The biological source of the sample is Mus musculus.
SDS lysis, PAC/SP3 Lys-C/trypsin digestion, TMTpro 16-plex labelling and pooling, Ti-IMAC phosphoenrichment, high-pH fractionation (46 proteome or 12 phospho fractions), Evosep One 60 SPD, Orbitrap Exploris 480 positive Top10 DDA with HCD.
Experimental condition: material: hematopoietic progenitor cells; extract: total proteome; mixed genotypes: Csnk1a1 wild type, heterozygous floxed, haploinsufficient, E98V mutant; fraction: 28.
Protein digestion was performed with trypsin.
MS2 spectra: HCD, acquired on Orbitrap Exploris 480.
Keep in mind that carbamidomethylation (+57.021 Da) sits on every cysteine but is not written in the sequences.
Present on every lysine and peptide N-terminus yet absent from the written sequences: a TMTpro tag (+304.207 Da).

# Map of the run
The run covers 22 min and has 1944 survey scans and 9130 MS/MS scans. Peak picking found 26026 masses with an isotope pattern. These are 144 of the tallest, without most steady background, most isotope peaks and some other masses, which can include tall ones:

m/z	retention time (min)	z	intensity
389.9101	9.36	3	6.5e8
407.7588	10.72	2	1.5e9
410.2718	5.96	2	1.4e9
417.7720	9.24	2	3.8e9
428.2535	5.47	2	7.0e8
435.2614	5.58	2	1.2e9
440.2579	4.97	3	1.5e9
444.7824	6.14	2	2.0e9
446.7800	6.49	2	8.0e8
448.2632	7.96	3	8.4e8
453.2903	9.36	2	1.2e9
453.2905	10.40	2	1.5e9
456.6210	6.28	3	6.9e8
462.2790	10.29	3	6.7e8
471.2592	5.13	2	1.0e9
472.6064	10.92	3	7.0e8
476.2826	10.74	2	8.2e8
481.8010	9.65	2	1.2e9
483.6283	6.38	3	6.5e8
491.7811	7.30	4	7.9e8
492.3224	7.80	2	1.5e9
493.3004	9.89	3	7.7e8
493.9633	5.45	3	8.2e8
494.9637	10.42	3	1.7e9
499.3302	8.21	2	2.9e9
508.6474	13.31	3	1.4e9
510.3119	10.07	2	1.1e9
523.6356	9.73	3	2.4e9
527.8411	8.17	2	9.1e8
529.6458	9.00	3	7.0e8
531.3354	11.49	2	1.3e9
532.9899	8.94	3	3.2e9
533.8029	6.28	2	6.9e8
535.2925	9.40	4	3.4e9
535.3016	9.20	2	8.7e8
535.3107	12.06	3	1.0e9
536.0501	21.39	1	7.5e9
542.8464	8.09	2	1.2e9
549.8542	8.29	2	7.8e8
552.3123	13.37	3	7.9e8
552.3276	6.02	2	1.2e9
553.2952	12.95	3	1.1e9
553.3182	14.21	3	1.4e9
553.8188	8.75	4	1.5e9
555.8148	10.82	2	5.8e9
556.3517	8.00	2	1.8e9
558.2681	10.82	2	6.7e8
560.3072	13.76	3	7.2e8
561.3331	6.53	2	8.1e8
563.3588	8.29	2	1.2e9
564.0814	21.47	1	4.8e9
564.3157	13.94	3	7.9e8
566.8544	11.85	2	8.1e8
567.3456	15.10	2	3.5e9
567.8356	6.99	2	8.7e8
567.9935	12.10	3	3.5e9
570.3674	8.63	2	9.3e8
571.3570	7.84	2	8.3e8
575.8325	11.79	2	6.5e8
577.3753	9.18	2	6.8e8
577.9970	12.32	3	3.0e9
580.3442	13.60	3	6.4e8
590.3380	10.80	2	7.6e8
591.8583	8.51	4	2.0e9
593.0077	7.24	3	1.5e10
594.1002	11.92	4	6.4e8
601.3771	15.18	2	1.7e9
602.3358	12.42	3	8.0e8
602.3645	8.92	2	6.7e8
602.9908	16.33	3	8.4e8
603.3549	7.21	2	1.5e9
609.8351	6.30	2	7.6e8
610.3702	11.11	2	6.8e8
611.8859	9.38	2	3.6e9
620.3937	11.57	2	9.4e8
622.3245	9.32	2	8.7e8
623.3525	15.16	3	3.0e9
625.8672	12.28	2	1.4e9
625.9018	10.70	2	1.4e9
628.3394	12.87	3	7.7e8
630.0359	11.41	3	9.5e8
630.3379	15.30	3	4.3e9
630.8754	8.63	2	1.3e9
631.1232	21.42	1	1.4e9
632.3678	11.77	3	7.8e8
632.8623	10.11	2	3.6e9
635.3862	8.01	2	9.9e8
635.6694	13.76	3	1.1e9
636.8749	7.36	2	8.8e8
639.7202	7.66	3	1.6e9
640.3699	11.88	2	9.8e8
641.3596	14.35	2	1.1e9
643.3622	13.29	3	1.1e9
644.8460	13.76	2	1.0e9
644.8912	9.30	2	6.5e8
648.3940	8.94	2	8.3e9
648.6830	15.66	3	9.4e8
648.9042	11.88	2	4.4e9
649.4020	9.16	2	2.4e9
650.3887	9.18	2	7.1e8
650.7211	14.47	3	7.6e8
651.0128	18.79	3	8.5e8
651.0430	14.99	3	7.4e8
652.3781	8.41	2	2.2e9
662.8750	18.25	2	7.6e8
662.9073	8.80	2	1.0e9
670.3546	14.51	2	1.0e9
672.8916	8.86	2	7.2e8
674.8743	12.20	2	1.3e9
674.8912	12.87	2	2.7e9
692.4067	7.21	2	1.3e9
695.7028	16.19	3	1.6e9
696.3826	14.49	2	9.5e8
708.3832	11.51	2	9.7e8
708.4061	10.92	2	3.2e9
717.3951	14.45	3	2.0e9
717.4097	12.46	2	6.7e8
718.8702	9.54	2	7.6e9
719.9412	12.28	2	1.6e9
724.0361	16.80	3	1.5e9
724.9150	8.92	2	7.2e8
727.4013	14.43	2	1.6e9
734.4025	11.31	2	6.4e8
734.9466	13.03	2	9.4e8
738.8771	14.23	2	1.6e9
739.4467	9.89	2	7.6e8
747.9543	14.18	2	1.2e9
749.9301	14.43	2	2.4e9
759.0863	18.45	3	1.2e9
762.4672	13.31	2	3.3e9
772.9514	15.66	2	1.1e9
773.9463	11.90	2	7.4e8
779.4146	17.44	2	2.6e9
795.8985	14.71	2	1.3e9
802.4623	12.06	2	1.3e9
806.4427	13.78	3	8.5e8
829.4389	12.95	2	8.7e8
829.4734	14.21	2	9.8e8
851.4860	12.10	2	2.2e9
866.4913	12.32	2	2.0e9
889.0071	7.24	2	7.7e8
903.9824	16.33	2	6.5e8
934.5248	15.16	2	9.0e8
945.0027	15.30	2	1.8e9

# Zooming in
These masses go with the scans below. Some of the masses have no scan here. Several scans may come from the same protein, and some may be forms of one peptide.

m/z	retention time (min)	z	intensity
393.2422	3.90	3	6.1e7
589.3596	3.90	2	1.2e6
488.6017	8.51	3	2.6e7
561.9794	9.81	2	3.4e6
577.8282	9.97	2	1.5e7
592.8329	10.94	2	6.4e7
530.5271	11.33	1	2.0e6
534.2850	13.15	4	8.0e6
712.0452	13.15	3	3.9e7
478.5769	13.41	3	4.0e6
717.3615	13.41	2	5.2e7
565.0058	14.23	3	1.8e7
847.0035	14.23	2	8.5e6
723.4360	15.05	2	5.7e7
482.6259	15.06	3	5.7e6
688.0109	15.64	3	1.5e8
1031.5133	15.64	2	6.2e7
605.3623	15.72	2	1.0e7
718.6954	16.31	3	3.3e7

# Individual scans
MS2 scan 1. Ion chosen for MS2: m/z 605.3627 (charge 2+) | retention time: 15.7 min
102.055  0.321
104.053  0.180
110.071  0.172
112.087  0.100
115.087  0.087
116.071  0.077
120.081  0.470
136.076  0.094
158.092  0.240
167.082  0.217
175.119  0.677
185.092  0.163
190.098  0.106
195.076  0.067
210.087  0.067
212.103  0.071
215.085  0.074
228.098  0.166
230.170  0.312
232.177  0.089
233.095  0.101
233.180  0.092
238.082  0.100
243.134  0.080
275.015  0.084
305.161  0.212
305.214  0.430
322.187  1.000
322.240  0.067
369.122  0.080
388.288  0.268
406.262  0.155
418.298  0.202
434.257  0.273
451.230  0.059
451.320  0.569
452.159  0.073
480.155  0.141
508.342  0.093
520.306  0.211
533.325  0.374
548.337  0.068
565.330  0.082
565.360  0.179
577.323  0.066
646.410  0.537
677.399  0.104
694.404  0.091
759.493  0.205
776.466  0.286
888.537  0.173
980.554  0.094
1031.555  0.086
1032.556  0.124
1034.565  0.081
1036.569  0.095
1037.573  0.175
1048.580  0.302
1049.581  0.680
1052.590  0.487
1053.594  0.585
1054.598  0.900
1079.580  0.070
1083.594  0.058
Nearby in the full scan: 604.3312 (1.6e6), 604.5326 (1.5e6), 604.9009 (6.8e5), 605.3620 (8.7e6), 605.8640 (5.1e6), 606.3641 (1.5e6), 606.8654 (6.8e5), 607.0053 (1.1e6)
Peak annotations:
ion	m/z
Imm-E	102.055
Imm-R-NH3	112.087
Imm-F	120.081
y1-NH3	158.092
y1	175.119
y2-NH3	305.161
intact tag	305.214
y2	322.187
a1	406.262
b1	434.257
y3	451.230
b2	533.325
b3	646.410
y5	677.399
b4	759.493
y6	776.466
b5	888.537
Potential peptides:
  EVLLEFR	very strong
Protein: M-phase phosphoprotein 8 (Mphosph8, Q3TYA6)

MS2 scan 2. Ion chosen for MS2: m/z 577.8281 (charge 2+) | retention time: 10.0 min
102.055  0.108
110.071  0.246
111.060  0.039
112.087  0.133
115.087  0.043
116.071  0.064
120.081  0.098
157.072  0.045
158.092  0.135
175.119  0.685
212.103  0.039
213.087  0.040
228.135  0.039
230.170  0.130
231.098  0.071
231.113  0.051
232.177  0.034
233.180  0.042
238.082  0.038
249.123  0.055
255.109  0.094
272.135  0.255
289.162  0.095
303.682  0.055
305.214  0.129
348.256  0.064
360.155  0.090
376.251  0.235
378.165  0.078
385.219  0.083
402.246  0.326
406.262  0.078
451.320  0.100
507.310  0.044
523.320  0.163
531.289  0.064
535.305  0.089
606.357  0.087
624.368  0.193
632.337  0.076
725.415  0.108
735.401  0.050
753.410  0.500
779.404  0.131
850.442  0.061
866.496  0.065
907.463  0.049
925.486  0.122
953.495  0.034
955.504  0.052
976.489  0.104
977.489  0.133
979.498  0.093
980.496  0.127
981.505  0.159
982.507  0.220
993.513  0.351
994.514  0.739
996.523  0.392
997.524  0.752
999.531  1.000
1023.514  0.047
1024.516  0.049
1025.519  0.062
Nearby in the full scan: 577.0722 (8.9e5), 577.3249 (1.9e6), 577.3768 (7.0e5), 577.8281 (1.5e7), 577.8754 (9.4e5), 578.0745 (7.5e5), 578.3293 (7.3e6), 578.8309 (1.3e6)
Peak annotations:
ion	m/z
Imm-E	102.055
Imm-R-NH3	112.087
Imm-F	120.081
y1-NH3	158.092
y1	175.119
y2-NH3	272.135
y2	289.162
intact tag	305.214
a1	348.256
int FTE-H2O	360.155
b1	376.251
int FTE	378.165
y3-NH3	385.219
y3	402.246
b2	523.320
y4	531.289
b3-H2O	606.357
b3	624.368
y5	632.337
a4	725.415
b4-H2O	735.401
b4	753.410
y6	779.404
b5	866.496
Potential peptides:
  AFTEINR	very strong
Protein: E3 ubiquitin-protein ligase MSL2 (Msl2, Q69ZF8)

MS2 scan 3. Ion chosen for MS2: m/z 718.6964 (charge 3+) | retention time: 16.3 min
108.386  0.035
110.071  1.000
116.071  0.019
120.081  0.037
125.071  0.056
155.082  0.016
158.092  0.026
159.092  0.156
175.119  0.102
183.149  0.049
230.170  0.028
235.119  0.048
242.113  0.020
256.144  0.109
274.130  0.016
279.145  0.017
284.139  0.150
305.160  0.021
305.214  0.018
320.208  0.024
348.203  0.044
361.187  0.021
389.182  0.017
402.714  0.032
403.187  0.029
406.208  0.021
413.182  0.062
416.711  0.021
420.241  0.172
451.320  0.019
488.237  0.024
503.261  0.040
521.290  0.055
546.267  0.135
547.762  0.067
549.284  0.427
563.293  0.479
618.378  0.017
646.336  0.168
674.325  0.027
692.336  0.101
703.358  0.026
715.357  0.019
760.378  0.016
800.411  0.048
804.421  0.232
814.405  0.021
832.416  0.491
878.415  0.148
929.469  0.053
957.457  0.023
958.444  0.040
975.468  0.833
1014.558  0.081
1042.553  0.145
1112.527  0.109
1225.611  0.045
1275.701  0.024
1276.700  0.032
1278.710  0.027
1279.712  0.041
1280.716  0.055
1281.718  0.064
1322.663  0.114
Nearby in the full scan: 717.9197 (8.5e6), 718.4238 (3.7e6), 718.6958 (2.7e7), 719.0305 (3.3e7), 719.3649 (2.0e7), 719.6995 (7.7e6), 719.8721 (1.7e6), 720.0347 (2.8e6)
Peak annotations:
ion	m/z
Imm-H	110.071
Imm-F	120.081
int PG	155.082
y1-NH3	158.092
Imm-W	159.092
y1	175.119
int HP	235.119
int PGS	242.113
int PW-CO	256.144
int PW	284.139
y2-NH3	305.160
intact tag	305.214
int PLH	348.203
int PGSF	389.182
int EPW	413.182
b1	420.241
y8++	488.237
a2	521.290
y5-NH3	546.267
y9-H2O++	547.762
b2	549.284
y5	563.293
b3	646.336
y6-H2O	674.325
y6	692.336
int PLHPWE	760.378
a4	804.421
b4-H2O	814.405
b4	832.416
y7	878.415
b5	929.469
y8-H2O	957.457
y8-NH3	958.444
y8	975.468
a6	1014.558
b6	1042.553
y9	1112.527
y10	1225.611
y11	1322.663
Potential peptides:
  DEPWPLHPWEPGSFR	very strong
Protein: Large ribosomal subunit protein uL3m (Mrpl3, Q99N95)

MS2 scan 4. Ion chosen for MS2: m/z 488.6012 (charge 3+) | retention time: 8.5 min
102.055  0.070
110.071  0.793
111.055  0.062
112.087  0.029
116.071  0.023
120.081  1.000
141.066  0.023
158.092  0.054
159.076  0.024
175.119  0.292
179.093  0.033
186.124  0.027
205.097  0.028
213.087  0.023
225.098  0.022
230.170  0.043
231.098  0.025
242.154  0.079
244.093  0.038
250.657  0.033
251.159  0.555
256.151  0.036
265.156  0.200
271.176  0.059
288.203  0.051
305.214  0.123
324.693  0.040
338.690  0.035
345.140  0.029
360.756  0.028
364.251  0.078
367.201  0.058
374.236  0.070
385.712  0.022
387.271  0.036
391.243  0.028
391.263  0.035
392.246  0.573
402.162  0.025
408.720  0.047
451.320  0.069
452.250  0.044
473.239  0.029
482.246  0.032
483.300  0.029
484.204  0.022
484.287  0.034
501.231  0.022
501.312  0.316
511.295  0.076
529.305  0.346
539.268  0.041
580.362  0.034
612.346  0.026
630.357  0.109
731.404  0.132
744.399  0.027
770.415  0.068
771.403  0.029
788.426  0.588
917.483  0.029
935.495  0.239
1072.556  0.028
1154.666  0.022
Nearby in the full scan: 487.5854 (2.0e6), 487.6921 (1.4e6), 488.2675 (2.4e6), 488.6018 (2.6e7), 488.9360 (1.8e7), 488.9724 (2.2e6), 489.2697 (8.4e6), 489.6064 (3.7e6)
Peak annotations:
ion	m/z
Imm-E	102.055
Imm-H	110.071
Imm-R-NH3	112.087
Imm-F	120.081
int GT-H2O	141.066
y1-NH3	158.092
int GT	159.076
y1	175.119
int FG	205.097
int TE-H2O	213.087
int TE	231.098
int EN	244.093
y4++	251.159
b2-H2O++	256.151
b2++	265.156
y2-NH3	271.176
y2	288.203
intact tag	305.214
b3++	338.690
int TEN	345.140
a1	364.251
b4++	367.201
y7-H2O++	385.712
y3	387.271
b1	392.246
int GTEN	402.162
b5-H2O++	408.720
b6-H2O++	473.239
b6++	482.246
y4-H2O	483.300
y4-NH3	484.287
y4	501.312
b2-H2O	511.295
b2	529.305
b7++	539.268
y5-H2O	612.346
y5	630.357
y6	731.404
y7-H2O	770.415
y7-NH3	771.403
y7	788.426
y8-H2O	917.483
y8	935.495
y9	1072.556
Potential peptides:
  SHFGTENVLR	very strong
Protein: Extended synaptotagmin-1 (Esyt1, Q3U7R1)

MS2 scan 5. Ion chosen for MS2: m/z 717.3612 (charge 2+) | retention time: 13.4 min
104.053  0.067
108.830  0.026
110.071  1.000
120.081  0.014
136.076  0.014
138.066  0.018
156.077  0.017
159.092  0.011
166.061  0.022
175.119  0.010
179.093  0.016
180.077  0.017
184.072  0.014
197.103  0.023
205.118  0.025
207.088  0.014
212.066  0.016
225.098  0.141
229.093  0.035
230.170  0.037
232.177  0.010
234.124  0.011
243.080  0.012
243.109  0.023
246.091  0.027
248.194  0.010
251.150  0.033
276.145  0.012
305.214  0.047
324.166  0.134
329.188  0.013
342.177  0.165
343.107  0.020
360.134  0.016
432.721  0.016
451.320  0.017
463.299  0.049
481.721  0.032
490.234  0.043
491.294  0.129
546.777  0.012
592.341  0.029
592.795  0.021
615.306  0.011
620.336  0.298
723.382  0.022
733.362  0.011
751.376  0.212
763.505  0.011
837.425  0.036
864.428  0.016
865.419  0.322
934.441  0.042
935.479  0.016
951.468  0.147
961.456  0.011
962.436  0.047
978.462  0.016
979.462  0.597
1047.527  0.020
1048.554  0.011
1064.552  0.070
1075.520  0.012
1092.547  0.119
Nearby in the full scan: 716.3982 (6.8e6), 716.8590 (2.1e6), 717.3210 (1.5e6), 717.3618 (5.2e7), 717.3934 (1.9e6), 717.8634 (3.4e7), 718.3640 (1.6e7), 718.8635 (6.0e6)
Peak annotations:
ion	m/z
Imm-M	104.053
Imm-H	110.071
Imm-W	159.092
int HS-CO	197.103
y2	205.118
int HS-H2O	207.088
int HS	225.098
int NN	229.093
int MN	246.091
int IH	251.150
intact tag	305.214
y3-H2O	324.166
y3	342.177
int MNN	360.134
a1	463.299
b1	491.294
a2	592.341
b7++	615.306
b2	620.336
a3	723.382
b3-H2O	733.362
b3	751.376
a4	837.425
b4	865.419
a5	951.468
b5-H2O	961.456
b5-NH3	962.436
b5	979.462
a6	1064.552
b6-NH3	1075.520
b6	1092.547
Potential peptides:
  WEMNNIHSV	very strong
Protein: N-acetylgalactosaminyltransferase 7 (Galnt7, Q80VA0)

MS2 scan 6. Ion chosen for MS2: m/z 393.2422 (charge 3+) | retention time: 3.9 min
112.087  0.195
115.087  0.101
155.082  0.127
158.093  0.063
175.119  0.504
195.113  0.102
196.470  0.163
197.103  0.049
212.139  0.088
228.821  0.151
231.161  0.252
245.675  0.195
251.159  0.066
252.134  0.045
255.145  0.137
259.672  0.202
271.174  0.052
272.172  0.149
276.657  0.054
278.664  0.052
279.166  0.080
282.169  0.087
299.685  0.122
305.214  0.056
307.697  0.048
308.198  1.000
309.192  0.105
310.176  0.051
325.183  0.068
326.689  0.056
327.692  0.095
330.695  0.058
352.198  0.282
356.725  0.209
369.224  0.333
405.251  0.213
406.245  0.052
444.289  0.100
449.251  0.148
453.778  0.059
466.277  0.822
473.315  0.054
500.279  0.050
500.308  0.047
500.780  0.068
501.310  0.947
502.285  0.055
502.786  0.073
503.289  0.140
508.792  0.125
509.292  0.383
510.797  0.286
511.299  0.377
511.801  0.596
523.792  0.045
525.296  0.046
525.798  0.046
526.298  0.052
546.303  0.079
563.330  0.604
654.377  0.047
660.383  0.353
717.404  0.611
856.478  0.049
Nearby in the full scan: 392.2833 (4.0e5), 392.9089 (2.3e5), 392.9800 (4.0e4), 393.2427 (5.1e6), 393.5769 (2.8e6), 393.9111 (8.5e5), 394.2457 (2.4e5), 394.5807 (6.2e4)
Peak annotations:
ion	m/z
Imm-R-NH3	112.087
int GP	155.082
y1-NH3	158.093
y1	175.119
int PP	195.113
b1++	231.161
b2-NH3++	251.159
int GPP	252.134
y2-NH3	255.145
b2++	259.672
y2	272.172
y5++	282.169
b3-NH3++	299.685
intact tag	305.214
b3++	308.198
y6++	330.695
y3-NH3	352.198
b4++	356.725
y3	369.224
b5++	405.251
y4-NH3	449.251
b6++	453.778
y4	466.277
b2-NH3	501.310
y5-NH3	546.303
y5	563.330
y6	660.383
y7	717.404
Potential peptides:
  RGPPPPPR	very strong
Protein: Transcription elongation regulator 1 (Tcerg1, Q8CGF7) (or a close relative)

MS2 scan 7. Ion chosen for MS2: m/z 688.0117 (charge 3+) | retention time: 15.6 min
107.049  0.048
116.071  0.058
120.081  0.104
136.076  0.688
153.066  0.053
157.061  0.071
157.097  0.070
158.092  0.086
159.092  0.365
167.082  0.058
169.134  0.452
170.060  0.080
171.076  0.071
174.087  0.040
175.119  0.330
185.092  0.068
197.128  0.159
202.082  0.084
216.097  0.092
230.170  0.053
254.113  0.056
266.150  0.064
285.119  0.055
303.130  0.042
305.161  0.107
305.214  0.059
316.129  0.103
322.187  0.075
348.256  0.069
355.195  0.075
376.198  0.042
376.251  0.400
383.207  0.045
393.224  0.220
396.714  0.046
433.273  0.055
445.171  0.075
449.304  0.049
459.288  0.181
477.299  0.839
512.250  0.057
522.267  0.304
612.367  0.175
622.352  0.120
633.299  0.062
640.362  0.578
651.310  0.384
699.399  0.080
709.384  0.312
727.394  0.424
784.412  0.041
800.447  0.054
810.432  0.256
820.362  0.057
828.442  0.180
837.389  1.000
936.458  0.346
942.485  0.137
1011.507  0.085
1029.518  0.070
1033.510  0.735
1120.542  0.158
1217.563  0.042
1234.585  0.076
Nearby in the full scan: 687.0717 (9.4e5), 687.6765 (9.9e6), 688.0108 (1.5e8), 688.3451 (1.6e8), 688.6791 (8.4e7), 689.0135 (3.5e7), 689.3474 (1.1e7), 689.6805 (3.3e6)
Peak annotations:
ion	m/z
Imm-F	120.081
Imm-Y	136.076
int SP-CO	157.097
y1-NH3	158.092
Imm-W	159.092
int SP-H2O	167.082
int PV-CO	169.134
int NS-CO	174.087
y1	175.119
int SP	185.092
int PV	197.128
int NS	202.082
int TN	216.097
int STN-H2O	285.119
int STN	303.130
y2-NH3	305.161
intact tag	305.214
int WE	316.129
y2	322.187
a1	348.256
y3-NH3	376.198
b1	376.251
int PVW	383.207
y3	393.224
int WEE	445.171
a2	449.304
b2-H2O	459.288
b2	477.299
int PVWE	512.250
y4	522.267
a3	612.367
b3-H2O	622.352
y5-H2O	633.299
b3	640.362
y5	651.310
a4	699.399
b4-H2O	709.384
b4	727.394
a5	800.447
b5-H2O	810.432
y6-NH3	820.362
b5	828.442
y6	837.389
y7	936.458
b6	942.485
b7-H2O	1011.507
b7	1029.518
y8	1033.510
y9	1120.542
y10-NH3	1217.563
y10	1234.585
Potential peptides:
  ATYSTNSPVWEEAFR	very strong
Protein: Extended synaptotagmin-1 (Esyt1, Q3U7R1)

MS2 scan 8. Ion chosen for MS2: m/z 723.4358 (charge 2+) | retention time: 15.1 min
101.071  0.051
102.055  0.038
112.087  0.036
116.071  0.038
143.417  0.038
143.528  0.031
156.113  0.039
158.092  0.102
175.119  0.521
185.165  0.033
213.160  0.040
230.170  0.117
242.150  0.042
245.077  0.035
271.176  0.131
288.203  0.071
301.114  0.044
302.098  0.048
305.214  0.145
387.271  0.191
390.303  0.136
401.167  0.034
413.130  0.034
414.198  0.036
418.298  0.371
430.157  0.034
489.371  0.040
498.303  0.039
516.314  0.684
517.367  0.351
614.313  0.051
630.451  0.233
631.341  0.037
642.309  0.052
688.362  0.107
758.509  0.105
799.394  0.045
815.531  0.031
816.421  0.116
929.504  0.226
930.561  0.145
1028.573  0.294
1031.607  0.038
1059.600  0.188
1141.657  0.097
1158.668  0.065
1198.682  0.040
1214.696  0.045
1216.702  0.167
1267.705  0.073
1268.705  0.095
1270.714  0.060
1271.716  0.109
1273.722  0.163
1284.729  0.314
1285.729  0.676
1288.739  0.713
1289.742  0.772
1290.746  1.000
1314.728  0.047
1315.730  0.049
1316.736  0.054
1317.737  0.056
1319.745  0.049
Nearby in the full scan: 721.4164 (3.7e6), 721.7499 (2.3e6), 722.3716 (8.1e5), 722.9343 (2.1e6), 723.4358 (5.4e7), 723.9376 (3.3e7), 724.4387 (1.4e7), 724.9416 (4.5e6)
Peak annotations:
ion	m/z
Imm-Q	101.071
Imm-E	102.055
Imm-R-NH3	112.087
y1-NH3	158.092
y1	175.119
int VL-CO	185.165
int VL	213.160
int LQ	242.150
int DE	245.077
y2-NH3	271.176
y2	288.203
int QGD	301.114
int GDE	302.098
intact tag	305.214
y3	387.271
a1	390.303
int GDEV	401.167
int LQGD	414.198
b1	418.298
int QGDE	430.157
a2	489.371
y4-H2O	498.303
y4	516.314
b2	517.367
y5-NH3	614.313
b3	630.451
y5	631.341
y6	688.362
b4	758.509
y7-NH3	799.394
b5	815.531
y7	816.421
y8	929.504
b6	930.561
y9	1028.573
a7	1031.607
b7	1059.600
b8	1158.668
Potential peptides:
  LVLQGDEVLR	very strong
Protein: GEM-interacting protein (Gmip, Q6PGG2)

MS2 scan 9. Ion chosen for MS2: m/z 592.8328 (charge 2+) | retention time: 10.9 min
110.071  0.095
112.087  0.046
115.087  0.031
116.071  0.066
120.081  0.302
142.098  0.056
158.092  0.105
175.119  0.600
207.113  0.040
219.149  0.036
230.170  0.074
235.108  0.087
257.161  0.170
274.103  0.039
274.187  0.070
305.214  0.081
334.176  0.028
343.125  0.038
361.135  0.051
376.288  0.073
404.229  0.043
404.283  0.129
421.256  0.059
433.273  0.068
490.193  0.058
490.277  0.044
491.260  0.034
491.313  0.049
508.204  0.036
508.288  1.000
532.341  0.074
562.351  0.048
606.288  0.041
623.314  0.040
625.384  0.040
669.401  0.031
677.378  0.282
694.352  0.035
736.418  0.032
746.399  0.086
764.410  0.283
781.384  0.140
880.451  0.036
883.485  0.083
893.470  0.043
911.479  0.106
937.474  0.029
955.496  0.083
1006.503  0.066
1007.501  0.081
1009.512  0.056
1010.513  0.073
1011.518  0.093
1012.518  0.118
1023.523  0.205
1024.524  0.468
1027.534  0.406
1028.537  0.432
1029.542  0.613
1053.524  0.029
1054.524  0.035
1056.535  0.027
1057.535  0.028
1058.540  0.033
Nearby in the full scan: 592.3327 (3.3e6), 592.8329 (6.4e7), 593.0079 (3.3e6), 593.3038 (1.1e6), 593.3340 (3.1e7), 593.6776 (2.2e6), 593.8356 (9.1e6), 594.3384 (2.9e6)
Peak annotations:
ion	m/z
Imm-R-NH3	112.087
Imm-F	120.081
y1-NH3	158.092
y1	175.119
int SF-CO	207.113
int SF	235.108
y2-NH3	257.161
int SAD	274.103
y2	274.187
intact tag	305.214
int SFV	334.176
int SADS	361.135
a1	376.288
y3-NH3	404.229
b1	404.283
y3	421.256
y4-H2O	490.277
y4-NH3	491.260
b2	491.313
y4	508.288
b3	562.351
y5-NH3	606.288
y5	623.314
b4	677.378
y6	694.352
a5	736.418
b5-H2O	746.399
b5	764.410
y7	781.384
a6	883.485
b6-H2O	893.470
b6	911.479
Potential peptides:
  VSADSFVR	very strong
Protein: DNA replication complex GINS protein PSF2 (Gins2, Q9D600)

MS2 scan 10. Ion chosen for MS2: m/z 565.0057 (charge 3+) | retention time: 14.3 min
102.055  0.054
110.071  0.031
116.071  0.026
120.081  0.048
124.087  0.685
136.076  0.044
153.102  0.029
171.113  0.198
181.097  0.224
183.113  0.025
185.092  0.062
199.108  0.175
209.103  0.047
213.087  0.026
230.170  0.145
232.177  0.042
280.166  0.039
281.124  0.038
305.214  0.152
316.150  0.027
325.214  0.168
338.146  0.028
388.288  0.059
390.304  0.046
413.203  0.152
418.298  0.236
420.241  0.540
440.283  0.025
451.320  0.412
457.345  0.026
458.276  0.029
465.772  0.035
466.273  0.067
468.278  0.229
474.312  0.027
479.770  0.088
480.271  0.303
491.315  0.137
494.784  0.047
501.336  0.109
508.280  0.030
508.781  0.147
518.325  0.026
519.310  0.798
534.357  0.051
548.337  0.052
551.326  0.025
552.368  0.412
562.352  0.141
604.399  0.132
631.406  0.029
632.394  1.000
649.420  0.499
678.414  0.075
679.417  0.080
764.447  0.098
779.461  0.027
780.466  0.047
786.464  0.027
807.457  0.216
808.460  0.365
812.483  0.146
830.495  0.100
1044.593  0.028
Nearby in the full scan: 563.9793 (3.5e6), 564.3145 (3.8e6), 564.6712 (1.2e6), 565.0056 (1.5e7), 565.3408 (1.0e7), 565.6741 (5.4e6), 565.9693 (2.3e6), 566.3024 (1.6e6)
Peak annotations:
ion	m/z
int PT-CO	171.113
int PT-H2O	181.097
int DP-CO	185.092
int PT	199.108
int DP	213.087
intact tag	305.214
int TVD	316.150
y3++	325.214
int PTVD	413.203
b1	420.241
y1	451.320
a2	491.315
b2	519.310
y2-H2O	534.357
y2	552.368
a3	604.399
y3-H2O	631.406
b3	632.394
y3	649.420
y4	764.447
b5-H2O	812.483
b5	830.495
b7	1044.593
Potential peptides:
  DVLPTVDPTK	very strong
Protein: Protein FAM177A1 (Fam177a1, Q8BR63)

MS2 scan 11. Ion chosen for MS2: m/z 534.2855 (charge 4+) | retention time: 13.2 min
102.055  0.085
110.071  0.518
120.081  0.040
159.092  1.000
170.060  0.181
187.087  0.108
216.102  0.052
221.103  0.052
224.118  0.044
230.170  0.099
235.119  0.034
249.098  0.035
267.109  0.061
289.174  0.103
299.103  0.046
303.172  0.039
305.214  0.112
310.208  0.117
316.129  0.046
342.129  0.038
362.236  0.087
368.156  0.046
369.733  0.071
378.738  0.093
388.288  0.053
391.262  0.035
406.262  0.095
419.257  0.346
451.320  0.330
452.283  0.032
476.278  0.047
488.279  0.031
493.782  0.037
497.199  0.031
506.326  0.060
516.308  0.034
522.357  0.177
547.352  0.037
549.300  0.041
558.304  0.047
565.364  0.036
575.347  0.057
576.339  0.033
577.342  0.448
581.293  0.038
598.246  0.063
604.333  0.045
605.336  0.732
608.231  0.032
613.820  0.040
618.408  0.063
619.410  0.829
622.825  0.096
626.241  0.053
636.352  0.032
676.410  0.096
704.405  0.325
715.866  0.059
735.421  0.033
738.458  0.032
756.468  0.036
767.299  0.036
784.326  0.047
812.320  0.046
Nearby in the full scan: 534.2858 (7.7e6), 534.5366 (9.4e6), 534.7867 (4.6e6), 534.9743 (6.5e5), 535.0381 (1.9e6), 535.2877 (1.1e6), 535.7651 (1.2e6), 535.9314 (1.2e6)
Peak annotations:
ion	m/z
Imm-E	102.055
Imm-H	110.071
Imm-W	159.092
int HP	235.119
int EH-H2O	249.098
int EH	267.109
intact tag	305.214
y3++	310.208
int WE	316.129
b1	362.236
int TEH	368.156
y4++	378.738
a2	391.262
b2	419.257
y1	451.320
y6++	493.782
int ETEH	497.199
y2	522.357
y7-H2O++	549.300
y7++	558.304
a3	577.342
b3	605.336
y8-H2O++	613.820
y3	619.410
y8++	622.825
a4	676.410
b4	704.405
y9++	715.866
y4-H2O	738.458
y4	756.468
Potential peptides:
  GGWVWEETEHPAK	very strong
Protein: Pseudouridylate synthase 1 homolog (Pus1, Q9WU56)

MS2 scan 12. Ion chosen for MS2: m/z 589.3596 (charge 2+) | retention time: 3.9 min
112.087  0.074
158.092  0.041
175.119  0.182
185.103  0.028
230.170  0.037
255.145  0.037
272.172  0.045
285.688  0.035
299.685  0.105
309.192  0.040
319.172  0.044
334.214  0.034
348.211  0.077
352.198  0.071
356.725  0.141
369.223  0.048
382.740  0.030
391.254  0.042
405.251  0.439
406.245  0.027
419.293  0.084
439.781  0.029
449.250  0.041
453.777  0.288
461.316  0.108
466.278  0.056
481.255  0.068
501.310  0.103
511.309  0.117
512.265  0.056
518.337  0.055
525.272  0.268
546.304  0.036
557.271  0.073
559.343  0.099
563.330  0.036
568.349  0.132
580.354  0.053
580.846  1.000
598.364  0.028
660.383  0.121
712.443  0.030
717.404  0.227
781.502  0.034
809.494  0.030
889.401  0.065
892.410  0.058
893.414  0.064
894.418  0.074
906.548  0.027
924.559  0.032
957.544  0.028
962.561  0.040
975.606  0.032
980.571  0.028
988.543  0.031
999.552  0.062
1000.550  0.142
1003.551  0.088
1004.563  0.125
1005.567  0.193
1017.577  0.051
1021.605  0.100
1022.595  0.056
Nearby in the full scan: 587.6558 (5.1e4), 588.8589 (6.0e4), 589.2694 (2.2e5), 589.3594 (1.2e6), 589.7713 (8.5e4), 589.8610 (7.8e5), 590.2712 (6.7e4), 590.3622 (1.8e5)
The same neutral mass as scan 6, in a different charge state and at about the same time. Recurring here: scan 6's b6++, y1, y2, y3, y4, y5, y6 and y7.
Peak annotations:
ion	m/z
Imm-R-NH3	112.087
y1-NH3	158.092
y1	175.119
y2-NH3	255.145
y2	272.172
b4-NH3++	348.211
y3-NH3	352.198
b4++	356.725
y3	369.223
b5++	405.251
y4-NH3	449.250
b6++	453.777
b1	461.316
y4	466.278
b2-NH3	501.310
b2	518.337
y5-NH3	546.304
y5	563.330
p-H2O++	580.354
p-NH3++	580.846
b3-NH3	598.364
y6	660.383
b4	712.443
y7	717.404
a5	781.502
b5	809.494
b6	906.548
Potential peptides:
  RGPPPPPR	very strong
Protein: Transcription elongation regulator 1 (Tcerg1, Q8CGF7) (or a close relative)

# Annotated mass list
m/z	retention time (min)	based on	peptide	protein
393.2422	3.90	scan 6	RGPPPPPR	Tcerg1 (or a close relative)
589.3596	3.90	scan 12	RGPPPPPR	Tcerg1 (or a close relative)
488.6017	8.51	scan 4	SHFGTENVLR	Esyt1
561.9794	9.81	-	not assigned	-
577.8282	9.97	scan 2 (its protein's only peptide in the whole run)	AFTEINR	Msl2 (rests on one peptide)
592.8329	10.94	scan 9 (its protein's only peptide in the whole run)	VSADSFVR	Gins2 (rests on one peptide)
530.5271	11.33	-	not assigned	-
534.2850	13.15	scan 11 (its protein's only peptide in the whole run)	GGWVWEETEHPAK	Pus1 (rests on one peptide)
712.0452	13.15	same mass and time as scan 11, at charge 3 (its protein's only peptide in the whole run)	GGWVWEETEHPAK	Pus1 (rests on one peptide)
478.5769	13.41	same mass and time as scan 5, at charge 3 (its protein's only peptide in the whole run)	WEMNNIHSV	Galnt7 (rests on one peptide)
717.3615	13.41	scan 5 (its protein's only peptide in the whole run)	WEMNNIHSV	Galnt7 (rests on one peptide)
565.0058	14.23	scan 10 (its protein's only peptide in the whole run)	DVLPTVDPTK	Fam177a1 (rests on one peptide)
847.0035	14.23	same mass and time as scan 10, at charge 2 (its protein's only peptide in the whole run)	DVLPTVDPTK	Fam177a1 (rests on one peptide)
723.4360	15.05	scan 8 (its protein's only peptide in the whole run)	LVLQGDEVLR	Gmip (rests on one peptide)
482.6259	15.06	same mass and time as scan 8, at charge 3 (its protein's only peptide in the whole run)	LVLQGDEVLR	Gmip (rests on one peptide)
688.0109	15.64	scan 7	ATYSTNSPVWEEAFR	Esyt1
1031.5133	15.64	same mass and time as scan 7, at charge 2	ATYSTNSPVWEEAFR	Esyt1
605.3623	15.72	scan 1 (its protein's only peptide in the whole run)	EVLLEFR	Mphosph8 (rests on one peptide)
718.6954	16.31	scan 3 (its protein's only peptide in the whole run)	DEPWPLHPWEPGSFR	Mrpl3 (rests on one peptide)

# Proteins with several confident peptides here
- Scans 4 and 7: 2 peptides of Extended synaptotagmin-1 (Esyt1, Q3U7R1). These scans cover residues 506-520 and 628-637 of its 1092 residues.